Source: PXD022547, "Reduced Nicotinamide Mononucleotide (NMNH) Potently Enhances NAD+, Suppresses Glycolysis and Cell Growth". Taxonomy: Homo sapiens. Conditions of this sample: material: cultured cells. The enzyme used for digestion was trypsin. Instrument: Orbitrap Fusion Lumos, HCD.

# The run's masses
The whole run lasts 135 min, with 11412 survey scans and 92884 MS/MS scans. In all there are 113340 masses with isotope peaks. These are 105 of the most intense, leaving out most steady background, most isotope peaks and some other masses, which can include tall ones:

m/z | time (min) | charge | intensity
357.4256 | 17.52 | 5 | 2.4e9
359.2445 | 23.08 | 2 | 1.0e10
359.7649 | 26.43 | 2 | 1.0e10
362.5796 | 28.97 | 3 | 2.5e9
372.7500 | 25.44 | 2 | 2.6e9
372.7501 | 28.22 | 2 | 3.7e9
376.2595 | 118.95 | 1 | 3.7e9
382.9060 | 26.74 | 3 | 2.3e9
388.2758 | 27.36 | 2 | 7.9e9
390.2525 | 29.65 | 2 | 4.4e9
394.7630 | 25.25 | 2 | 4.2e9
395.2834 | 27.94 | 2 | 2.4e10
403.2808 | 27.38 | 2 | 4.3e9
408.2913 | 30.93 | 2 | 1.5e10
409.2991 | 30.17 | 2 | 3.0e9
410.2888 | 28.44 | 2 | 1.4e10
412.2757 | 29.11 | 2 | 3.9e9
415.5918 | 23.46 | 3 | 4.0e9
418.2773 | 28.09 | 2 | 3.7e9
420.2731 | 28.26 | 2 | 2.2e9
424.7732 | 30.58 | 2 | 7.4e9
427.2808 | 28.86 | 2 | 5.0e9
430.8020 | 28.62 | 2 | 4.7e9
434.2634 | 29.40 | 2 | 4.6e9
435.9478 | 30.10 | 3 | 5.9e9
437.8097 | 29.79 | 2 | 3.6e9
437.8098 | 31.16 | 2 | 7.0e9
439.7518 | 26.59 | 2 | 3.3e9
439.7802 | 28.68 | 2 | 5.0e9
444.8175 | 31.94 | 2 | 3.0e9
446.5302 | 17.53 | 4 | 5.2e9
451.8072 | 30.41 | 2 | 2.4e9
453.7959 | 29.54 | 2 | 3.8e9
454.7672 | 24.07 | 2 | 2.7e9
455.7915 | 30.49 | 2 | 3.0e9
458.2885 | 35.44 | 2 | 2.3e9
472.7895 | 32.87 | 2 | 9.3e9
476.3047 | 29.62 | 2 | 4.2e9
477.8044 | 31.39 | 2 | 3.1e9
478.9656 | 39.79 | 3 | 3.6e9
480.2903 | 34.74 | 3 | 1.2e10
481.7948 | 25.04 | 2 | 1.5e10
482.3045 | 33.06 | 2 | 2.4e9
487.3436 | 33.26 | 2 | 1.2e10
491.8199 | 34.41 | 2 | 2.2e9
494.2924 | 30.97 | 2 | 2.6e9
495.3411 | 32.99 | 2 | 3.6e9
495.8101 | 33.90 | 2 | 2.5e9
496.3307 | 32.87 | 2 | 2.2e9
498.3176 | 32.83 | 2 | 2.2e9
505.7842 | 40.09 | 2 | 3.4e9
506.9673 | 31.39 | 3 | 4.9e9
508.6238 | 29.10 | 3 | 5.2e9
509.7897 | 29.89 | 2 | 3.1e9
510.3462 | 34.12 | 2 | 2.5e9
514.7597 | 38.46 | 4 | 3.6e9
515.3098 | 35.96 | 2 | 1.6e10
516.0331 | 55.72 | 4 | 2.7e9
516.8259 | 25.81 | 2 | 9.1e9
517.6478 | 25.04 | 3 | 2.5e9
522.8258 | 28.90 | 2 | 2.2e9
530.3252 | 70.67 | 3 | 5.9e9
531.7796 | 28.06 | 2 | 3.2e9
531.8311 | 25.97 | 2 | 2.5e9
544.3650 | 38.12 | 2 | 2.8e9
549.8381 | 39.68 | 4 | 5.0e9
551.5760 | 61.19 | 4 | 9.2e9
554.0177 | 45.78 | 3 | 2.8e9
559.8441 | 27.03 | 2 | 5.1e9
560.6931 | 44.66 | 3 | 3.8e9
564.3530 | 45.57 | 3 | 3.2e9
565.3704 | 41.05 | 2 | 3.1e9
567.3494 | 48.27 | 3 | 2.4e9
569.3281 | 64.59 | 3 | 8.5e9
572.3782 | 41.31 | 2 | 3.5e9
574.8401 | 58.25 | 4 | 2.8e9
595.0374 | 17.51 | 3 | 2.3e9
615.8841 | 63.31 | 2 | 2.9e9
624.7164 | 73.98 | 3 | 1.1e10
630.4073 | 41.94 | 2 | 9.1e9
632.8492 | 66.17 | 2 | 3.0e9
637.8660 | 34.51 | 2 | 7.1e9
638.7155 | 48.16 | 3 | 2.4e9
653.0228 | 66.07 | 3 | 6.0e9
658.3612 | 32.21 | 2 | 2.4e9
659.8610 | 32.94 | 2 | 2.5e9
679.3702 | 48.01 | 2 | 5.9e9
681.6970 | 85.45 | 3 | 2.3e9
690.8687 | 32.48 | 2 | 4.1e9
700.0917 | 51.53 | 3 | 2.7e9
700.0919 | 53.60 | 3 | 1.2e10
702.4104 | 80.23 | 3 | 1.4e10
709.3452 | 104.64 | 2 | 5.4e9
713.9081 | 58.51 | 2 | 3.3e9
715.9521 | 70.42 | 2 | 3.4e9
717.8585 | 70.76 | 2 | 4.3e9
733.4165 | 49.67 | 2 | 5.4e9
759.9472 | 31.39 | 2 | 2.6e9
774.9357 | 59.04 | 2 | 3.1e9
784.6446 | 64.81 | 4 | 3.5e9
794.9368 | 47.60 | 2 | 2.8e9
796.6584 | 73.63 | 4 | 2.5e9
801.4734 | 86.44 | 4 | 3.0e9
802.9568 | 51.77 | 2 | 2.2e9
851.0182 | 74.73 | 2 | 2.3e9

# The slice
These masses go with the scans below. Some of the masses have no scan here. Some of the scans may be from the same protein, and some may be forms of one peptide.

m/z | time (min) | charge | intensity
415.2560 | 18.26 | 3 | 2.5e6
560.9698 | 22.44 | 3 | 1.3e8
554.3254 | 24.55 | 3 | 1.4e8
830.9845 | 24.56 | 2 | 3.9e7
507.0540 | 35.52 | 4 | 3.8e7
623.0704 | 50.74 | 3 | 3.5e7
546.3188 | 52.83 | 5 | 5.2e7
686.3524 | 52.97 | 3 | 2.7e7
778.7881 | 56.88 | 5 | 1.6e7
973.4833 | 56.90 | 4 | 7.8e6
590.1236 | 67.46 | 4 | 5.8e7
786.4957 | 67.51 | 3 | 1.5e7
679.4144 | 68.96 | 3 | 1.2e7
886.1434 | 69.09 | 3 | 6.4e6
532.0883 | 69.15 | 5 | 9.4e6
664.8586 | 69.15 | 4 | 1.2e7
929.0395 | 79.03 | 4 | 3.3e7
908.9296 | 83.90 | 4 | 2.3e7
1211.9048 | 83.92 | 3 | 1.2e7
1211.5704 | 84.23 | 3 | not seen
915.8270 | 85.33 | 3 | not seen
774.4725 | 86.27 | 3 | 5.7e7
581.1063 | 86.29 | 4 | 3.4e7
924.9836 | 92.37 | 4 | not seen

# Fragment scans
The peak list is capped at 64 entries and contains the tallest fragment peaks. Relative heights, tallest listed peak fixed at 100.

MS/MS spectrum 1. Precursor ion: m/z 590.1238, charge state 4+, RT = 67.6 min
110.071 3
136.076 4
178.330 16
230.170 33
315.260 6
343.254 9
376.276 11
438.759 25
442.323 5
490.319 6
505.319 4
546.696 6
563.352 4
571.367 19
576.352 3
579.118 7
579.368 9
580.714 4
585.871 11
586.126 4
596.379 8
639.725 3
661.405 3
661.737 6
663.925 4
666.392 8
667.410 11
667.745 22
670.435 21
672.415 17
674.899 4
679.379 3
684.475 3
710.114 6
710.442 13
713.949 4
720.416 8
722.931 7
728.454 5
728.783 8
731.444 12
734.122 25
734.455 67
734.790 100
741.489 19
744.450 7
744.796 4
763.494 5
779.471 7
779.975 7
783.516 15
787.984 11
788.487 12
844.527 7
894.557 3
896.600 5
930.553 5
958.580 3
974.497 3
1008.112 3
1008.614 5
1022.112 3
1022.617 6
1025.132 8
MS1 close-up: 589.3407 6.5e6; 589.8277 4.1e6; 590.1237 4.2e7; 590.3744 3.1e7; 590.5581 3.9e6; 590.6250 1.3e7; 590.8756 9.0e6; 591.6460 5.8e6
Match: [TMT6plex]-IVEVLLIK[TMT6plex]DRETNK[TMT6plex] [confident, 99%]
Marked peaks:
- 230.170: cleaved tag
- 315.260: a1
- 343.254: b1
- 376.276: y1
- 438.759: y5^2
- 442.323: b2
- 490.319: y2
- 546.696: b10^3
- 563.352: y10^3
- 571.367: b3
- 585.871: p-17^4
- 586.126: p-17^4 13C
- 596.379: y11^3
- 661.405: b13^3
- 661.737: b13^3 13C
- 666.392: y7-17^2
- 670.435: b4
- 672.415: y13^3
- 674.899: y7^2
- 720.416: y4
- 722.931: y8-17^2
- 731.444: y8^2
- 741.489: b9^2
- 779.471: y9-17^2
- 779.975: y9-17^2 13C
- 783.516: b5
- 787.984: y9^2
- 788.487: y9^2 13C
- 844.527: y10^2
- 896.600: b6
- 958.580: y12^2
- 1008.112: y13^2
- 1008.614: y13^2 13C

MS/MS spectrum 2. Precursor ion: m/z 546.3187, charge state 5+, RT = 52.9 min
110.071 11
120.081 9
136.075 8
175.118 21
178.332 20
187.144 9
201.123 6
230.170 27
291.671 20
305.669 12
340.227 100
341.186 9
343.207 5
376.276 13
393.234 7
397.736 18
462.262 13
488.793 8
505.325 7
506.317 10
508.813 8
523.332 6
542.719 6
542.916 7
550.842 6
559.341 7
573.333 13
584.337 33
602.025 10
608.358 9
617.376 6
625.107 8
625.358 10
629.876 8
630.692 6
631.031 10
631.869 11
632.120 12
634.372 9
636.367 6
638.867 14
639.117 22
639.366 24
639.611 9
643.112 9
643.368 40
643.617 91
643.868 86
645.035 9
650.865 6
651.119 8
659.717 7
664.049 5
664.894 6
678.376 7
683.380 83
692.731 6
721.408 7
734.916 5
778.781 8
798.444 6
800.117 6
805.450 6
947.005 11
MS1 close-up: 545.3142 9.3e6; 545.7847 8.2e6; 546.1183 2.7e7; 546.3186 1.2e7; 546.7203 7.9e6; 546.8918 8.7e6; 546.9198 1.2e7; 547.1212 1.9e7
Match: [TMT6plex]-YLQSVRPLMK[TMT6plex]EEDFK[TMT6plex]R selected as M+1 [confident, 99%]
Marked peaks:
- 120.081: F immonium
- 136.075: Y immonium
- 175.118: y1
- 230.170: cleaved tag
- 340.227: y3^2
- 343.207: int. SVR
- 393.234: b1
- 397.736: y4^2
- 462.262: y5^2
- 488.793: b6^2
- 506.317: b2
- 542.719: p-17^5
- 542.916: p-17^5 13C
- 584.337: y10^3
- 602.025: b11^3
- 634.372: b3
- 636.367: y11^3
- 645.035: b12^3
- 650.865: b9-17^2
- 683.380: b13^3
- 721.408: b4
- 778.781: y15^3

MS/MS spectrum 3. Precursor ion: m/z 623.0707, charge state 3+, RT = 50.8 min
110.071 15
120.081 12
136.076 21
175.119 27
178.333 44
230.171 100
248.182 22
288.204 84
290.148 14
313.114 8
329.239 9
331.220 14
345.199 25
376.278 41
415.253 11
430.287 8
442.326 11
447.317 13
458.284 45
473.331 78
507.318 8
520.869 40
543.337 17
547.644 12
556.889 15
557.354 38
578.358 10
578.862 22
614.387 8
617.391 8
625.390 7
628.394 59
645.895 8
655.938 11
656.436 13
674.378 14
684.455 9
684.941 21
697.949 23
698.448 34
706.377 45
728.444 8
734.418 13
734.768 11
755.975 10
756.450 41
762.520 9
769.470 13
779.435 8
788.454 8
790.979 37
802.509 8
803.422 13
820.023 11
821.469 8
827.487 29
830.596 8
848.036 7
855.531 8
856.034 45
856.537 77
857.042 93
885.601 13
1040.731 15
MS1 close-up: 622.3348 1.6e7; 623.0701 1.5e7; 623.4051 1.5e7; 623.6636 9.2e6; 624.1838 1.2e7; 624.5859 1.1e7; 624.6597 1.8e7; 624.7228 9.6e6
Match: [TMT6plex]-DLVAQAPLK[TMT6plex]PK[TMT6plex] [confident, 99%]
Marked peaks:
- 230.171: cleaved tag
- 345.199: b1
- 376.278: y1
- 430.287: a2
- 458.284: b2
- 473.331: y2
- 520.869: y5^2
- 557.354: b3
- 628.394: b4
- 655.938: y8^2
- 656.436: y8^2 13C
- 697.949: b9^2
- 698.448: b9^2 13C
- 756.450: b5
- 827.487: b6
- 830.596: y3
- 1040.731: y5

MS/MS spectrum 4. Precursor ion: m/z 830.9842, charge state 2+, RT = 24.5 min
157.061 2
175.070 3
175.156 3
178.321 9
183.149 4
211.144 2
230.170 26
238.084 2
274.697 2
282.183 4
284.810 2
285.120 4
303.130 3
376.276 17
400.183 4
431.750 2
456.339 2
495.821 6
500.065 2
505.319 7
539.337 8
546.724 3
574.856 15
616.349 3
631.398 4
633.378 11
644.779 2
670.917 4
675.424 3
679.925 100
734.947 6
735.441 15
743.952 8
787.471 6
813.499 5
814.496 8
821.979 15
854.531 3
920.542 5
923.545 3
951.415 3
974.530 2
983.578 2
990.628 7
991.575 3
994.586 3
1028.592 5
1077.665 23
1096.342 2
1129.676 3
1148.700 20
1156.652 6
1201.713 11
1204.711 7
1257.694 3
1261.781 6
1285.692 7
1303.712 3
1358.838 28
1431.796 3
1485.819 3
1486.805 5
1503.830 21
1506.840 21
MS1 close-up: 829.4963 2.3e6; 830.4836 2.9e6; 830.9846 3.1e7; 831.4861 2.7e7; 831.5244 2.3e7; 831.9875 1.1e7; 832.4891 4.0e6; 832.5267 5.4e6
Match: SSQPLASK[TMT6plex]QEK[TMT6plex] [confident, 99%]
Marked peaks:
- 157.061: b2-18
- 175.070: b2
- 183.149: int. PL-28
- 211.144: int. PL
- 230.170: cleaved tag
- 282.183: int. PLA
- 285.120: b3-18
- 303.130: b3
- 376.276: y1
- 400.183: b4
- 505.319: y2
- 539.337: y5^2
- 574.856: y6^2
- 616.349: y3-17
- 631.398: y7^2
- 633.378: y3
- 670.917: y8-18^2
- 679.925: y8^2
- 734.947: y9-18^2
- 735.441: y9-17^2
- 743.952: y9^2
- 787.471: y10^2
- 821.979: p-18^2
- 854.531: int. PLASK[TMT6plex]Q
- 990.628: y4
- 1028.592: b8
- 1077.665: y5
- 1148.700: y6
- 1156.652: b9
- 1257.694: a10
- 1261.781: y7
- 1285.692: b10
- 1358.838: y8

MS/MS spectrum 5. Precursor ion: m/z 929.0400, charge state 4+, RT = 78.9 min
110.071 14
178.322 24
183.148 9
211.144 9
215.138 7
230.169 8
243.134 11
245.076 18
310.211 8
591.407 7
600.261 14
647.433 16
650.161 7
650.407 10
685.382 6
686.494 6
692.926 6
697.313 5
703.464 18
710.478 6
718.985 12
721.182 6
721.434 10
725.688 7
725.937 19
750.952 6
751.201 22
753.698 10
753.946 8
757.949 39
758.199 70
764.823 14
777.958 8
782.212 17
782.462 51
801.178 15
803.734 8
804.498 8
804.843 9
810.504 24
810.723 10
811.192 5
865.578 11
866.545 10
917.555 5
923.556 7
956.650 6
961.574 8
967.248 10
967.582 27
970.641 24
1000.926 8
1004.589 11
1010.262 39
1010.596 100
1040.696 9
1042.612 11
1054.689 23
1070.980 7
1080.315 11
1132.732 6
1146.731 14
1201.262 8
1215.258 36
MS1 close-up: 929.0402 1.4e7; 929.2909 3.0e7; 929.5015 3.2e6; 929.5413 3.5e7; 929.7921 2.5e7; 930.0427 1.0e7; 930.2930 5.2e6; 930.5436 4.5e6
Match: [TMT6plex]-VK[TMT6plex]PTLIAVRPPVPLPAPSHPASTNEPIVLED [fairly confident, 90%]
Marked peaks:
- 110.071: H immonium
- 230.169: cleaved tag
- 245.076: y2-18
- 310.211: int. VPL
- 591.407: b7^2
- 600.261: int. PASTNE
- 647.433: b14^3
- 685.382: y6
- 686.494: b2
- 703.464: b16^3
- 710.478: b9-17^2
- 718.985: b9^2
- 764.823: b18^3
- 810.504: b19^3
- 865.578: b12^2
- 866.545: b21^3
- 967.248: b24^3
- 967.582: b24^3 13C
- 970.641: b14^2
- 1010.262: b25^3
- 1010.596: b25^3 13C
- 1042.612: b26^3
- 1054.689: b16^2
- 1080.315: b27^3
- 1146.731: b18^2
- 1215.258: b19^2

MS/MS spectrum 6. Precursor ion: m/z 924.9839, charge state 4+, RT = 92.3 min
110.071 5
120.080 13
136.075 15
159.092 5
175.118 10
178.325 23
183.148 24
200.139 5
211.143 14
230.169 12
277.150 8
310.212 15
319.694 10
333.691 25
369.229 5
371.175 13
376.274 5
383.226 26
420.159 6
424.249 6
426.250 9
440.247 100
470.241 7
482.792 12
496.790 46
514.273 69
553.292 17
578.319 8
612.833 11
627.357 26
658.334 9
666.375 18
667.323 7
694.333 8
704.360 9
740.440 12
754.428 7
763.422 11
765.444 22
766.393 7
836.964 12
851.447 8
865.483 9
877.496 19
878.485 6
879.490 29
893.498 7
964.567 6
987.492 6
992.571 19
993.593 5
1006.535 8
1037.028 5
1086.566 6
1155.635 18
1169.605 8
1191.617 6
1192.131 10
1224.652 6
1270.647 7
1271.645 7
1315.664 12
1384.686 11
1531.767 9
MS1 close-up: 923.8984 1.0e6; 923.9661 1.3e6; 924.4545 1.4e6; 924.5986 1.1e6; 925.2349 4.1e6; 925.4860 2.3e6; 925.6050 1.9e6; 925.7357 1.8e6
Match: [TMT6plex]-GHELVNIYC[Carbamidomethyl]PIVVSNAGLFNTYEHLLPGNAR [confident, 99%]
Marked peaks:
- 110.071: H immonium
- 120.080: F immonium
- 136.075: Y immonium
- 175.118: y1
- 183.148: int. PI-28
- 211.143: int. PI
- 230.169: cleaved tag
- 277.150: b3^2
- 310.212: int. PIV
- 333.691: b4^2
- 371.175: int. C[Carbamidomethyl]PI
- 383.226: b5^2
- 424.249: b2
- 440.247: b6^2
- 470.241: int. C[Carbamidomethyl]PIV
- 496.790: b7^2
- 514.273: y5
- 553.292: b3
- 578.319: b8^2
- 627.357: y6
- 658.334: b9^2
- 666.375: b4
- 740.440: y7
- 765.444: b5
- 877.496: y8
- 879.490: b6
- 987.492: y18^2
- 992.571: b7
- 1006.535: y9
- 1037.028: y19^2
- 1086.566: y20^2
- 1155.635: b8
- 1169.605: y10
- 1270.647: y11
- 1271.645: y23^2
- 1315.664: b9
- 1384.686: y12
- 1531.767: y13

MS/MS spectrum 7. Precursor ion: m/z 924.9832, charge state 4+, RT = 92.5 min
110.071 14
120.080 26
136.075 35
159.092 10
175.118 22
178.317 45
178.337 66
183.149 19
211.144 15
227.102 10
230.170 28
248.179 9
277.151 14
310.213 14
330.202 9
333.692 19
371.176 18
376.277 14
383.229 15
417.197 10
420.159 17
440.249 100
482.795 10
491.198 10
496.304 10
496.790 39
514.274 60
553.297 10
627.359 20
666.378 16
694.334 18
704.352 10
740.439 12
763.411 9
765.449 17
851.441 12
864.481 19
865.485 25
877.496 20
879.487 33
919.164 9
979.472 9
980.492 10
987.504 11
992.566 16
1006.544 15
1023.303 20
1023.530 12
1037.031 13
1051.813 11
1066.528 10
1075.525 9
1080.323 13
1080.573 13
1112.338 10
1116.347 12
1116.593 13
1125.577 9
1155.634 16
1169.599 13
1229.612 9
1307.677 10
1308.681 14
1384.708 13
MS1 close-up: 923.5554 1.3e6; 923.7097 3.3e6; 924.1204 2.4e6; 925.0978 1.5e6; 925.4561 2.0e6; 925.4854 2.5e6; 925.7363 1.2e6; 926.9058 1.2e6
Same precursor as scan 6 and at about the same time. Recurring here: that scan's y6, y7, y8, y9, y10, y12, y18^2 and y19^2.
Match: [TMT6plex]-GHELVNIYC[Carbamidomethyl]PIVVSNAGLFNTYEHLLPGNAR [confident, 99%]
Marked peaks:
- 110.071: H immonium
- 120.080: F immonium
- 136.075: Y immonium
- 175.118: y1
- 183.149: int. PI-28
- 211.144: int. PI
- 230.170: cleaved tag
- 277.151: b3^2
- 310.213: int. PIV
- 333.692: b4^2
- 371.176: int. C[Carbamidomethyl]PI
- 383.229: b5^2
- 440.249: b6^2
- 496.790: b7^2
- 514.274: y5
- 553.297: b3
- 627.359: y6
- 666.378: b4
- 740.439: y7
- 763.411: b11^2
- 765.449: b5
- 851.441: y15^2
- 877.496: y8
- 879.487: b6
- 987.504: y18^2
- 992.566: b7
- 1006.544: y9
- 1037.031: y19^2
- 1155.634: b8
- 1169.599: y10
- 1384.708: y12

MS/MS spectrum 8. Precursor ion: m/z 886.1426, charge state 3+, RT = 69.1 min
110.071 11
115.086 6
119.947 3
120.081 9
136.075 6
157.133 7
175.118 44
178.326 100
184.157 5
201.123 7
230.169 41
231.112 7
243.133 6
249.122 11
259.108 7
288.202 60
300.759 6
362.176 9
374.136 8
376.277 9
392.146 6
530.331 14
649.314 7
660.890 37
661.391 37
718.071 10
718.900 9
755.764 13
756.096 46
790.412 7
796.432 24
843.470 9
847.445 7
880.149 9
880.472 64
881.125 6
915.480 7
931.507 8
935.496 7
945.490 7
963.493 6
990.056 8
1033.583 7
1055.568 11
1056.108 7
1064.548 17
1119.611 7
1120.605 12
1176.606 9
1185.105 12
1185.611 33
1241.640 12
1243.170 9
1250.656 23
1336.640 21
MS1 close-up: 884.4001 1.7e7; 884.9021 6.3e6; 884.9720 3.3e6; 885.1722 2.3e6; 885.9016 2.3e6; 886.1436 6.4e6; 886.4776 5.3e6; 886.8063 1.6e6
Match: EFDLTK[TMT6plex]EEDLAALRHEIELR [fairly confident, 90%]
Marked peaks:
- 110.071: H immonium
- 120.081: F immonium
- 175.118: y1
- 230.169: cleaved tag
- 243.133: int. EI
- 249.122: a2
- 259.108: b2-18
- 288.202: y2
- 374.136: b3-18
- 392.146: b3
- 530.331: y4
- 660.890: y11^2
- 661.391: y11^2 13C
- 755.764: y17^3
- 796.432: y6
- 847.445: y14^2
- 880.149: p-18^3
- 880.472: p-17^3
- 935.496: y7-17
- 1119.611: y9-17
- 1120.605: b17^2
- 1176.606: b18-17^2
- 1185.105: b18^2
- 1185.611: b18^2 13C
- 1241.640: b19^2
- 1336.640: b9

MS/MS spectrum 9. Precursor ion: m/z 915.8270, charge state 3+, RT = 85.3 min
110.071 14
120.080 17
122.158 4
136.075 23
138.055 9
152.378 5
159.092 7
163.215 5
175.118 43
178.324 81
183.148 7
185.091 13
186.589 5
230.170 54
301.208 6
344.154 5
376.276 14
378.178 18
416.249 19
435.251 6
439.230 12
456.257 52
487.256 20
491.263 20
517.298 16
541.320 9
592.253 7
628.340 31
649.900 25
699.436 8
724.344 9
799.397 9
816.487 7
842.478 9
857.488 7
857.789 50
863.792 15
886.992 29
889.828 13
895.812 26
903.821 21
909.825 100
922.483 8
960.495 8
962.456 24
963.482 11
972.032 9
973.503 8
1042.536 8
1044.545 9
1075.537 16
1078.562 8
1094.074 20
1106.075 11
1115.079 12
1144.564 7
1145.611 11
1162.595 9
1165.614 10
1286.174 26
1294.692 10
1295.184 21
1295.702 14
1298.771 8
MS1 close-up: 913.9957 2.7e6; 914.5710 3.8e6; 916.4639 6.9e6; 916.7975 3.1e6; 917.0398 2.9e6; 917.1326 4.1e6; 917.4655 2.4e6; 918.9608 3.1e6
Match: [TMT6plex]-WTPVIK[TMT6plex]DVMEDAVEDRLDR [confident, 99%]
Marked peaks:
- 159.092: W immonium
- 175.118: y1
- 230.170: cleaved tag
- 416.249: b1
- 487.256: y8^2
- 517.298: b2
- 541.320: y4-18
- 649.900: b7^2
- 699.436: b8^2
- 724.344: y12^2
- 886.992: b11^2
- 909.825: p-18^3
- 960.495: y14^2
- 972.032: b13^2
- 973.503: y8
- 1094.074: b15^2
- 1106.075: y17-18^2
- 1115.079: y17^2
- 1165.614: y18^2
- 1286.174: b18^2
- 1298.771: b7

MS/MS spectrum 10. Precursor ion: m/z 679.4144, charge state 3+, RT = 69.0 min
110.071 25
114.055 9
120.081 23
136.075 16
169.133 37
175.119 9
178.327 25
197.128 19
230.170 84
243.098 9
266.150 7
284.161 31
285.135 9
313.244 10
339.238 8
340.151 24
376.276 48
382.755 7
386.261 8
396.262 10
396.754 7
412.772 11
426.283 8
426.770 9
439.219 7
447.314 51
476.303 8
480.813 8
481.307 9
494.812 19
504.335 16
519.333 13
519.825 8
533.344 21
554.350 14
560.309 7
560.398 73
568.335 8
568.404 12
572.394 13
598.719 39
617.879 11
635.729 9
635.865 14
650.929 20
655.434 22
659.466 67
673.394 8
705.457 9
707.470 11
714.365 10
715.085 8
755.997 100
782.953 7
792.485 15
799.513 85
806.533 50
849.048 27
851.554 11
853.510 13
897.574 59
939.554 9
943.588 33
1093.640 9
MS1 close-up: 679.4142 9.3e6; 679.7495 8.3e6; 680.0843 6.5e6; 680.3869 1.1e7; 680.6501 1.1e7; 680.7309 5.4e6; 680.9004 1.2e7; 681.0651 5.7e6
Match: [Acetyl]-AEPVSPLK[TMT6plex]HFVLAK[TMT6plex] [confident, 99%]
Marked peaks:
- 110.071: H immonium
- 114.055: b1
- 120.081: F immonium
- 169.133: int. PV-28
- 197.128: int. PV
- 230.170: cleaved tag
- 243.098: b2
- 266.150: int. PVS-18
- 284.161: int. PVS
- 285.135: int. HF
- 340.151: b3
- 376.276: y1
- 439.219: b4
- 447.314: y2
- 560.398: y3
- 568.404: int. PLK[TMT6plex]
- 598.719: y12^3
- 650.929: y7^2
- 655.434: int. SPLK[TMT6plex]
- 659.466: y4
- 705.457: int. PLK[TMT6plex]H
- 707.470: y8^2
- 755.997: y9^2
- 799.513: y10^2
- 806.533: y5
- 849.048: y11^2
- 851.554: int. PVSPLK[TMT6plex]
- 897.574: y12^2
- 943.588: y6
- 1093.640: b8

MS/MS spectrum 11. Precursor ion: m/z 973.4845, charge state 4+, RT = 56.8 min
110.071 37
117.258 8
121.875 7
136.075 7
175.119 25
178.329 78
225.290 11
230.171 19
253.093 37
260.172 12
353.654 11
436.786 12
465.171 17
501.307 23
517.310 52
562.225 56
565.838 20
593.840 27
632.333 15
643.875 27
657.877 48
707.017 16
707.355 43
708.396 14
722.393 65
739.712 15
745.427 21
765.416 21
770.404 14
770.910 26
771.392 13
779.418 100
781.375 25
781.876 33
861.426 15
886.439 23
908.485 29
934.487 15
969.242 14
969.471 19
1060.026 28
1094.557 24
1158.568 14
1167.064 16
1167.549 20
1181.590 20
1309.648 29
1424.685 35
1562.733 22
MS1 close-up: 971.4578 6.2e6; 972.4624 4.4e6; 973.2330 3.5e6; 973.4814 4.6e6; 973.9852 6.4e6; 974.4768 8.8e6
Match: [TMT6plex]-K[TMT6plex]VGEEQGQENPPDHDPIHDQSWYLDQTLR selected as M+1 [confident, 99%]
Marked peaks:
- 110.071: H immonium
- 136.075: Y immonium
- 175.119: y1
- 230.171: cleaved tag
- 253.093: int. DH
- 436.786: b4^2
- 465.171: int. PDHD
- 501.307: b5^2
- 517.310: y4
- 562.225: int. PPDHD
- 593.840: b7^2
- 632.333: y5
- 657.877: b8^2
- 707.017: b15^3
- 707.355: b15^3 13C
- 722.393: b9^2
- 745.427: y6
- 770.404: b10-18^2
- 770.910: b10-17^2
- 779.418: b10^2
- 781.375: y12^2
- 781.876: y12^2 13C
- 886.439: y14^2
- 908.485: y7
- 1060.026: b15^2
- 1094.557: y8
- 1167.064: y19^2
- 1181.590: y9
- 1309.648: y10
- 1424.685: y11

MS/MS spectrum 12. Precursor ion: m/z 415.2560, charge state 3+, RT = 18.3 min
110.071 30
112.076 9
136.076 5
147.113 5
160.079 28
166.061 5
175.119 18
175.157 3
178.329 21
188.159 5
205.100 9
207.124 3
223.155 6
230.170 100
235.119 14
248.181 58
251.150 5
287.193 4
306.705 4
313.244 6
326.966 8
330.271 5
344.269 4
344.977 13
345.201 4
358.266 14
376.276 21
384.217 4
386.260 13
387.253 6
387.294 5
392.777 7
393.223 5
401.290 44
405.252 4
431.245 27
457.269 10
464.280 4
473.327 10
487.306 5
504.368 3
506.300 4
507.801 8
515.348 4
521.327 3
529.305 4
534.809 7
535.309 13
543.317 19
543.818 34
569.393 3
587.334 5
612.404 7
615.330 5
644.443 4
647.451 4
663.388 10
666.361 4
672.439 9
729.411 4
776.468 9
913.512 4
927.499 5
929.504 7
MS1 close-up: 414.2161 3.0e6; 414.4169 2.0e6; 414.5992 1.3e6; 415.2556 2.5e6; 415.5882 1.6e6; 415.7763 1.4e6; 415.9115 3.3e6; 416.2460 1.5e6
Match: [TMT6plex]-SGGPSPK[TMT6plex]R [tentative, 60%]; or something else [tentative, 40%]
Marked peaks:
- 175.119: y1
- 230.170: cleaved tag
- 306.705: y3-17^2
- 431.245: b3
- 464.280: y7^2
- 515.348: y2-17
- 587.334: a5
- 612.404: y3-17
- 615.330: b5

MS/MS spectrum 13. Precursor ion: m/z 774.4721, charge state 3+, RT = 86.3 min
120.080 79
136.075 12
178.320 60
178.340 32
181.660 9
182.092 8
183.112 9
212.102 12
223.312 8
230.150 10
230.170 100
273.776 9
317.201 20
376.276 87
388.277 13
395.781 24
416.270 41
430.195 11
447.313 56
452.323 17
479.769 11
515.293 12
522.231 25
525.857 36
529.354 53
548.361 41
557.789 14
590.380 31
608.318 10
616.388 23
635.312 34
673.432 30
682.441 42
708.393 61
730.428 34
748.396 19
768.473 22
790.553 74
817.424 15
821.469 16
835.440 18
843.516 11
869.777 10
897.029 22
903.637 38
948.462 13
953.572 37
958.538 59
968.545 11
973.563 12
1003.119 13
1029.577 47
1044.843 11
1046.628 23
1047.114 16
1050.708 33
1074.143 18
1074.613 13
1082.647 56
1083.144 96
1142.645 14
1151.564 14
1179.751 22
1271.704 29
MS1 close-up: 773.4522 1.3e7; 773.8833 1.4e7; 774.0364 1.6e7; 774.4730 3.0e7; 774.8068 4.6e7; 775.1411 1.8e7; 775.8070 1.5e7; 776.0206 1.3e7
Match: [TMT6plex]-SVISGGLDALEFIGK[TMT6plex]K[TMT6plex] [confident, 99%]
Marked peaks:
- 120.080: F immonium
- 230.170: cleaved tag
- 317.201: b1
- 376.276: y1
- 388.277: a2
- 395.781: y3^2
- 416.270: b2
- 452.323: y4^2
- 525.857: y5^2
- 529.354: b3
- 590.380: y6^2
- 616.388: b4
- 673.432: y8-18^2
- 682.441: y8^2
- 730.428: b6
- 768.473: p-18^3
- 790.553: y3
- 843.516: b7
- 897.029: y13^2
- 903.637: y4
- 953.572: y14^2
- 958.538: b8
- 973.563: b15^2
- 1003.119: y15^2
- 1029.577: b9
- 1050.708: y5
- 1179.751: y6
- 1271.704: b11

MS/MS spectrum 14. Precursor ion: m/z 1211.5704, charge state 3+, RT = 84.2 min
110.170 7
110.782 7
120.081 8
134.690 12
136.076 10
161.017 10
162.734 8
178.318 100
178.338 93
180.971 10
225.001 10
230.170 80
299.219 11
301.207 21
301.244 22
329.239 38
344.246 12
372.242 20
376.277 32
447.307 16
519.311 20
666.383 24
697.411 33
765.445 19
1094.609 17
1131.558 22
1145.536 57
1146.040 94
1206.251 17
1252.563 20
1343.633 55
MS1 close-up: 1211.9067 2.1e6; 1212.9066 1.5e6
Match: [TMT6plex]-AAFFVTLDETEEGYRSEDPDTSMDSYAK[TMT6plex] [fairly confident, 90%]
Marked peaks:
- 120.081: F immonium
- 136.076: Y immonium
- 230.170: cleaved tag
- 301.207: b1
- 344.246: a2
- 372.242: b2
- 376.277: y1
- 447.307: y2
- 519.311: b3
- 666.383: b4
- 697.411: y4
- 765.445: b5
- 1094.609: b8
- 1131.558: y8
- 1145.536: b18^2
- 1146.040: b18^2 13C
- 1343.633: y10

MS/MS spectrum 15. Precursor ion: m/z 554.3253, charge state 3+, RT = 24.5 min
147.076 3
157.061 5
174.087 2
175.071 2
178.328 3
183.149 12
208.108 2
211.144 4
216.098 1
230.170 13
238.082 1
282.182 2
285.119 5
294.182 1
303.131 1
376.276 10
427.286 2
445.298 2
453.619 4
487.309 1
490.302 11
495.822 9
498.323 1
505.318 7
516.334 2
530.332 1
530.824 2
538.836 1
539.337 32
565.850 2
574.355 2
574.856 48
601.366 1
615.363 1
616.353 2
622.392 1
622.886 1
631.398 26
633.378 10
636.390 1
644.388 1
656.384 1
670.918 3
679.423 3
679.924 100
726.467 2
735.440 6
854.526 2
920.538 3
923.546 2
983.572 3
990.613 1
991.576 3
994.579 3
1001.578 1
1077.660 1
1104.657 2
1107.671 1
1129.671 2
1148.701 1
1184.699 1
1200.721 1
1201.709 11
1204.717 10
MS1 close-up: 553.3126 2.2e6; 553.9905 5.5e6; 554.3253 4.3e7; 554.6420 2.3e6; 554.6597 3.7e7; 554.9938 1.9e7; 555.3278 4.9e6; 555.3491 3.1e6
Same neutral mass as scan 4, at another charge and at about the same time. Recurring here: scan 4's y2, y3, y5, y5^2, y6, y6^2, y7^2 and y8^2.
Match: SSQPLASK[TMT6plex]QEK[TMT6plex] [confident, 99%]
Marked peaks:
- 147.076: a2
- 157.061: b2-18
- 175.071: b2
- 183.149: int. PL-28
- 211.144: int. PL
- 216.098: int. SQ
- 230.170: cleaved tag
- 282.182: int. PLA
- 285.119: b3-18
- 303.131: b3
- 376.276: y1
- 427.286: int. SK[TMT6plex]-18
- 445.298: int. SK[TMT6plex]
- 453.619: y8^3
- 487.309: y2-18
- 495.822: y4^2
- 498.323: int. ASK[TMT6plex]-18
- 505.318: y2
- 516.334: int. ASK[TMT6plex]
- 530.332: y5-18^2
- 530.824: y5-17^2
- 539.337: y5^2
- 565.850: y6-18^2
- 574.856: y6^2
- 615.363: y3-18
- 616.353: y3-17
- 622.392: y7-18^2
- 622.886: y7-17^2
- 631.398: y7^2
- 633.378: y3
- 670.918: y8-18^2
- 679.924: y8^2
- 726.467: int. PLASK[TMT6plex]
- 735.440: y9-17^2
- 854.526: int. PLASK[TMT6plex]Q
- 1077.660: y5
- 1148.701: y6

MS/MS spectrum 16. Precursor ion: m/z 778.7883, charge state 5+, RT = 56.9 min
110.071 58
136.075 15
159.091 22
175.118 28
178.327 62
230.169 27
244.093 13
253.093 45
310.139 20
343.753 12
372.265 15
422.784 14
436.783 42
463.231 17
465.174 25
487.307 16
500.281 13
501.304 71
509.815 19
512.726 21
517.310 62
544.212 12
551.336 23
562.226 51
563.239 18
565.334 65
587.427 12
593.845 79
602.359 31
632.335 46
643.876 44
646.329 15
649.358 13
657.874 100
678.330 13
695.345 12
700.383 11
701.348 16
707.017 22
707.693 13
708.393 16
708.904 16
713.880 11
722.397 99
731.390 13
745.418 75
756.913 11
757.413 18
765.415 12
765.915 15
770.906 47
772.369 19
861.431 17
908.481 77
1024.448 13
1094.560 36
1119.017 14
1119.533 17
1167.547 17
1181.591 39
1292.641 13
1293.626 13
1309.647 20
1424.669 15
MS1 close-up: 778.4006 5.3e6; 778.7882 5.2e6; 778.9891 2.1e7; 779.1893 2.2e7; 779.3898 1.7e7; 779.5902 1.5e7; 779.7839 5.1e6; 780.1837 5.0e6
Match: [TMT6plex]-K[TMT6plex]VGEEQGQENPPDHDPIHDQSWYLDQTLR [confident, 99%]
Marked peaks:
- 110.071: H immonium
- 136.075: Y immonium
- 159.091: W immonium
- 175.118: y1
- 230.169: cleaved tag
- 244.093: int. EN
- 253.093: int. DH
- 310.139: int. PPD
- 343.753: b2^2
- 372.265: b3^2
- 436.783: b4^2
- 463.231: int. WYL
- 465.174: int. PDHD
- 500.281: y4-17
- 501.304: b5^2
- 517.310: y4
- 562.226: int. PPDHD
- 565.334: b6^2
- 587.427: b1
- 593.845: b7^2
- 632.335: y5
- 646.329: y10-18^2
- 649.358: b8-17^2
- 657.874: b8^2
- 707.017: b15^3
- 713.880: b9-17^2
- 722.397: b9^2
- 745.418: y6
- 770.906: b10-17^2
- 772.369: y12-18^2
- 908.481: y7
- 1094.560: y8
- 1181.591: y9
- 1292.641: y10-17
- 1309.647: y10
- 1424.669: y11

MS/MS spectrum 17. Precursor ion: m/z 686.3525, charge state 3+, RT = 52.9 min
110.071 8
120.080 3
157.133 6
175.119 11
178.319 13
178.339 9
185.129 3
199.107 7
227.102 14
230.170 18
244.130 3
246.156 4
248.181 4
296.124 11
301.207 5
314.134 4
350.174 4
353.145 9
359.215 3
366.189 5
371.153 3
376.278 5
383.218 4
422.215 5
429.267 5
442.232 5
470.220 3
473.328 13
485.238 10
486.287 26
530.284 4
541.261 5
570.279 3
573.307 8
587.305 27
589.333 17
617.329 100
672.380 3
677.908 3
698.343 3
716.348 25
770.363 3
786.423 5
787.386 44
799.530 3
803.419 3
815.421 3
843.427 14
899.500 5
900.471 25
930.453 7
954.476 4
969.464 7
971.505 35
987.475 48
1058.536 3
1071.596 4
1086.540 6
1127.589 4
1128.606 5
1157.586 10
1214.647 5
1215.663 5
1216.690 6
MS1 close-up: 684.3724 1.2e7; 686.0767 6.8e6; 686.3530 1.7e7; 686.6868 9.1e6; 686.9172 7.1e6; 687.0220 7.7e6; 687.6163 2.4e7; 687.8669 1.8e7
Match: [TMT6plex]-AQGMPESGVALAEGFHAR [confident, 99%]
Marked peaks:
- 110.071: H immonium
- 120.080: F immonium
- 157.133: int. AL-28
- 175.119: y1
- 185.129: int. AL
- 199.107: int. PE-28
- 227.102: int. PE
- 230.170: cleaved tag
- 244.130: int. SGV
- 246.156: y2
- 296.124: int. PES-18
- 301.207: b1
- 314.134: int. PES
- 366.189: y3-17
- 371.153: int. PESG
- 383.218: y3
- 429.267: b2
- 486.287: b3
- 530.284: y4
- 541.261: int. PESGVA
- 570.279: y5-17
- 587.305: y5
- 589.333: a4
- 617.329: b4
- 698.343: y6-18
- 716.348: y6
- 770.363: y7-17
- 787.386: y7
- 843.427: b6
- 900.471: y8
- 930.453: b7
- 954.476: y9-17
- 969.464: b8-18
- 971.505: y9
- 987.475: b8
- 1086.540: b9
- 1127.589: y11
- 1157.586: b10
Another precursor seems to contribute: [TMT6plex]-EVDVNLPK[TMT6plex], charge 2, m/z 686.42; its peaks: y1 376.278, y2 473.328, b3 573.307, b4 672.380, b5 786.423, y5 799.530, b6 899.500

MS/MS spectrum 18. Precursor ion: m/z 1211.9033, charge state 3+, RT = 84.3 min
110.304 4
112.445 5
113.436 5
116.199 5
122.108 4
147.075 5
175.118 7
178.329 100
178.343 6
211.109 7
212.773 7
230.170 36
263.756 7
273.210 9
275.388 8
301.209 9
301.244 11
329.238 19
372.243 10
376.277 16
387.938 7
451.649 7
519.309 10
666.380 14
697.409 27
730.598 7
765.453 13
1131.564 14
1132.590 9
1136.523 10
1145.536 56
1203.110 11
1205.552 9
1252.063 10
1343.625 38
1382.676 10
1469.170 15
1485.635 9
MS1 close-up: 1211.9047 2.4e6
Match: [TMT6plex]-AAFFVTLDETEEGYRSEDPDTSMDSYAK[TMT6plex] selected as M+1 [fairly confident, 90%]
Marked peaks:
- 230.170: cleaved tag
- 273.210: a1
- 301.209: b1
- 372.243: b2
- 376.277: y1
- 519.309: b3
- 666.380: b4
- 697.409: y4
- 765.453: b5
- 1131.564: y8
- 1136.523: b18-18^2
- 1145.536: b18^2
- 1205.552: y19^2
- 1343.625: y10

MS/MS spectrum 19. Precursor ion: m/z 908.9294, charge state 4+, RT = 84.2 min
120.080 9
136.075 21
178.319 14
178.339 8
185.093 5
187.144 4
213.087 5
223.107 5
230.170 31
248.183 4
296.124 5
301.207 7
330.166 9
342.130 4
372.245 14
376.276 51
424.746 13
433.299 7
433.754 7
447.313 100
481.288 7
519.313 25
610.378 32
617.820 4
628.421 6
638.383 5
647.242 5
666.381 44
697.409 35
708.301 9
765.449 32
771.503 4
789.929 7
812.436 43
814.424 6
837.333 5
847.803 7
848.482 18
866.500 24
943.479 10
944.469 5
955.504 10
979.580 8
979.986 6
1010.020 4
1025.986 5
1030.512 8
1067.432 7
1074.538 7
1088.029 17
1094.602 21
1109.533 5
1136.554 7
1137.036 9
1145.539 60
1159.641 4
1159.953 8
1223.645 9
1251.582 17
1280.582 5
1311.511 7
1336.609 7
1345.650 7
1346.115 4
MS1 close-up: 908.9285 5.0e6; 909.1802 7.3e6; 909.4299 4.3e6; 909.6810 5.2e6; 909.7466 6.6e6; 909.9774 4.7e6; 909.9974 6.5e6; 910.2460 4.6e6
Same neutral mass as scan 14, at another charge and at about the same time. Recurring here: scan 14's b3, b4, b5, b8, b18^2, y1, y2 and y4.
Match: [TMT6plex]-AAFFVTLDETEEGYRSEDPDTSMDSYAK[TMT6plex] [confident, 99%]
Marked peaks:
- 120.080: F immonium
- 136.075: Y immonium
- 185.093: int. DP-28
- 213.087: int. DP
- 230.170: cleaved tag
- 301.207: b1
- 330.166: int. TLD
- 342.130: int. EDP
- 372.245: b2
- 376.276: y1
- 447.313: y2
- 519.313: b3
- 610.378: y3
- 638.383: a4
- 666.381: b4
- 697.409: y4
- 765.449: b5
- 812.436: y5
- 848.482: b6-18
- 866.500: b6
- 943.479: y6
- 979.580: b7
- 979.986: b15^2
- 1030.512: y7
- 1088.029: b17^2
- 1094.602: b8
- 1137.036: b18-17^2
- 1145.539: b18^2
- 1223.645: b9
- 1251.582: b20^2
- 1336.609: b22-18^2

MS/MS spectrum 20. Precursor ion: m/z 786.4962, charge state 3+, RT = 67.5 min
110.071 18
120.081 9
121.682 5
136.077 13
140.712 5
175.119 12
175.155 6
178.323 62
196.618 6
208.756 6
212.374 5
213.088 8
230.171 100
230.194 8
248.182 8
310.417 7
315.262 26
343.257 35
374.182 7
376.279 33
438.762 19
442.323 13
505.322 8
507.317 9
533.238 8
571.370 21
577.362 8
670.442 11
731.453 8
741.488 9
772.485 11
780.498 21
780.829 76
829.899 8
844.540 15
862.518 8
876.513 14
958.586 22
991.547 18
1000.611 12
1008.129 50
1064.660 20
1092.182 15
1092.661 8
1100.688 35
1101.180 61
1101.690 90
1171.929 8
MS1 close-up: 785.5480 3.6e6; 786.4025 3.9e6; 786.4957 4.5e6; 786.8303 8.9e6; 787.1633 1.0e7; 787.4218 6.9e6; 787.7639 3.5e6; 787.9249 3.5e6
Same neutral mass as scan 1, at another charge and at about the same time. Recurring here: that scan's b4, b9^2, y1, y5^2, y8^2, y10^2, y12^2 and y13^2.
Match: [TMT6plex]-IVEVLLIK[TMT6plex]DRETNK[TMT6plex] [confident, 99%]
Marked peaks:
- 230.171: cleaved tag
- 315.262: a1
- 343.257: b1
- 376.279: y1
- 438.762: y5^2
- 442.323: b2
- 571.370: b3
- 670.442: b4
- 731.453: y8^2
- 741.488: b9^2
- 780.498: p-18^3
- 780.829: p-17^3
- 844.540: y10^2
- 876.513: y5
- 958.586: y12^2
- 991.547: y6
- 1008.129: y13^2

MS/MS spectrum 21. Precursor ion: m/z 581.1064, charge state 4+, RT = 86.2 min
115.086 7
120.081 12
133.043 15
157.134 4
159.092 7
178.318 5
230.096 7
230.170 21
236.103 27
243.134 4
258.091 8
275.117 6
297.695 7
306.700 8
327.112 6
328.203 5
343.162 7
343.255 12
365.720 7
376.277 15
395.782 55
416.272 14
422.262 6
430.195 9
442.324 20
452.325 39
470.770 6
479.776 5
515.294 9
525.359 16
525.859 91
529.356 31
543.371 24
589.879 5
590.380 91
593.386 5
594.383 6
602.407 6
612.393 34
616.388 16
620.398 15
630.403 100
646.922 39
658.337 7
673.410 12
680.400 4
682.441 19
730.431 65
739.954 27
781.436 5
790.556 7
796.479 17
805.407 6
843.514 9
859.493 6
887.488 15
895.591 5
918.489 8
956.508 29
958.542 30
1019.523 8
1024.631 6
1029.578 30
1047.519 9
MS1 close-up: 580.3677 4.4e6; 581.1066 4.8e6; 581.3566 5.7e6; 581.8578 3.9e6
The same neutral mass as scan 13, at another charge and at about the same time. Shared peaks include scan 13's b9, y1, y3, y3^2, y4^2, y5^2, y6^2 and y8^2.
Match: [TMT6plex]-SVISGGLDALEFIGK[TMT6plex]K[TMT6plex] [confident, 99%]
Marked peaks:
- 120.081: F immonium
- 230.170: cleaved tag
- 243.134: int. LE
- 343.162: int. GGLD
- 376.277: y1
- 395.782: y3^2
- 416.272: b2
- 452.325: y4^2
- 525.859: y5^2
- 529.356: b3
- 590.380: y6^2
- 616.388: b4
- 646.922: y7^2
- 673.410: b5
- 682.441: y8^2
- 730.431: b6
- 739.954: y9^2
- 790.556: y3
- 843.514: b7
- 958.542: b8
- 1029.578: b9

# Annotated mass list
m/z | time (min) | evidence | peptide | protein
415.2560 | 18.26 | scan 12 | [TMT6plex]-SGGPSPK[TMT6plex]R (uncertain) | RBMXL1, if the peptide is right
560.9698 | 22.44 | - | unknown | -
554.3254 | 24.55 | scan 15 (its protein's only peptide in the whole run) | SSQPLASK[TMT6plex]QEK[TMT6plex] | HMGA1 (rests on one peptide)
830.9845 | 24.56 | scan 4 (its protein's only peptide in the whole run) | SSQPLASK[TMT6plex]QEK[TMT6plex] | HMGA1 (rests on one peptide)
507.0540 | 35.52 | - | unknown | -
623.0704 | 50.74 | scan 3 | [TMT6plex]-DLVAQAPLK[TMT6plex]PK[TMT6plex] | MTA2
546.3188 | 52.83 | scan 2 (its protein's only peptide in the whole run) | [TMT6plex]-YLQSVRPLMK[TMT6plex]EEDFK[TMT6plex]R selected as M+1 | CPT1A (rests on one peptide)
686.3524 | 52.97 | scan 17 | [TMT6plex]-AQGMPESGVALAEGFHAR | MFN1
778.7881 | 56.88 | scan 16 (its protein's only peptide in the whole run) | [TMT6plex]-K[TMT6plex]VGEEQGQENPPDHDPIHDQSWYLDQTLR | KDM3B (rests on one peptide)
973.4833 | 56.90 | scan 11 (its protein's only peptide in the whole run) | [TMT6plex]-K[TMT6plex]VGEEQGQENPPDHDPIHDQSWYLDQTLR selected as M+1 | KDM3B (rests on one peptide)
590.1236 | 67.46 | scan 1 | [TMT6plex]-IVEVLLIK[TMT6plex]DRETNK[TMT6plex] | RBMXL1
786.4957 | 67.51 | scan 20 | [TMT6plex]-IVEVLLIK[TMT6plex]DRETNK[TMT6plex] | RBMXL1
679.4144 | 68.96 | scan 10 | [Acetyl]-AEPVSPLK[TMT6plex]HFVLAK[TMT6plex] | MFN1
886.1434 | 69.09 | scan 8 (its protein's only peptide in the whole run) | EFDLTK[TMT6plex]EEDLAALRHEIELR | OPA1 (rests on one peptide)
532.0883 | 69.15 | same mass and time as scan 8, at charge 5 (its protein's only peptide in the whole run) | EFDLTK[TMT6plex]EEDLAALRHEIELR | OPA1 (rests on one peptide)
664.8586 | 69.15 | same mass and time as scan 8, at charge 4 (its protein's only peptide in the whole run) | EFDLTK[TMT6plex]EEDLAALRHEIELR | OPA1 (rests on one peptide)
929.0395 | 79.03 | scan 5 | [TMT6plex]-VK[TMT6plex]PTLIAVRPPVPLPAPSHPASTNEPIVLED | MTA2
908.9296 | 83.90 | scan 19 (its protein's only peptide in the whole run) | [TMT6plex]-AAFFVTLDETEEGYRSEDPDTSMDSYAK[TMT6plex] | CPT1A (rests on one peptide)
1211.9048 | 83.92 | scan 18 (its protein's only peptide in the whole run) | [TMT6plex]-AAFFVTLDETEEGYRSEDPDTSMDSYAK[TMT6plex] selected as M+1 | CPT1A (rests on one peptide)
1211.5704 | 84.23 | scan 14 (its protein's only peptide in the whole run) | [TMT6plex]-AAFFVTLDETEEGYRSEDPDTSMDSYAK[TMT6plex] | CPT1A (rests on one peptide)
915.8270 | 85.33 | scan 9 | [TMT6plex]-WTPVIK[TMT6plex]DVMEDAVEDRLDR | STXBP2
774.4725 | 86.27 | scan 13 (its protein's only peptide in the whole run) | [TMT6plex]-SVISGGLDALEFIGK[TMT6plex]K[TMT6plex] | FAM114A2 (rests on one peptide)
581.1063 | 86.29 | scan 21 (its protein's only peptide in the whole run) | [TMT6plex]-SVISGGLDALEFIGK[TMT6plex]K[TMT6plex] | FAM114A2 (rests on one peptide)
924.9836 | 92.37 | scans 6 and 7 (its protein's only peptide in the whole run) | [TMT6plex]-GHELVNIYC[Carbamidomethyl]PIVVSNAGLFNTYEHLLPGNAR | RETSAT (rests on one peptide)

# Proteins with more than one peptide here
- Scans 2, 14, 18 and 19: 2 peptides of Carnitine O-palmitoyltransferase 1, liver isoform (CPT1A, P50416). These scans cover residues 186-201 and 414-441 of its 773 residues.
- Scans 3 and 5: 2 peptides of Metastasis-associated protein MTA2 (MTA2, O94776). These scans cover residues 523-533 and 638-668 of its 668 residues.
- Scans 10 and 17: 2 peptides of Mitofusin-1 (MFN1, Q8IWA4). These scans cover residues 2-15 and 296-313 of its 741 residues.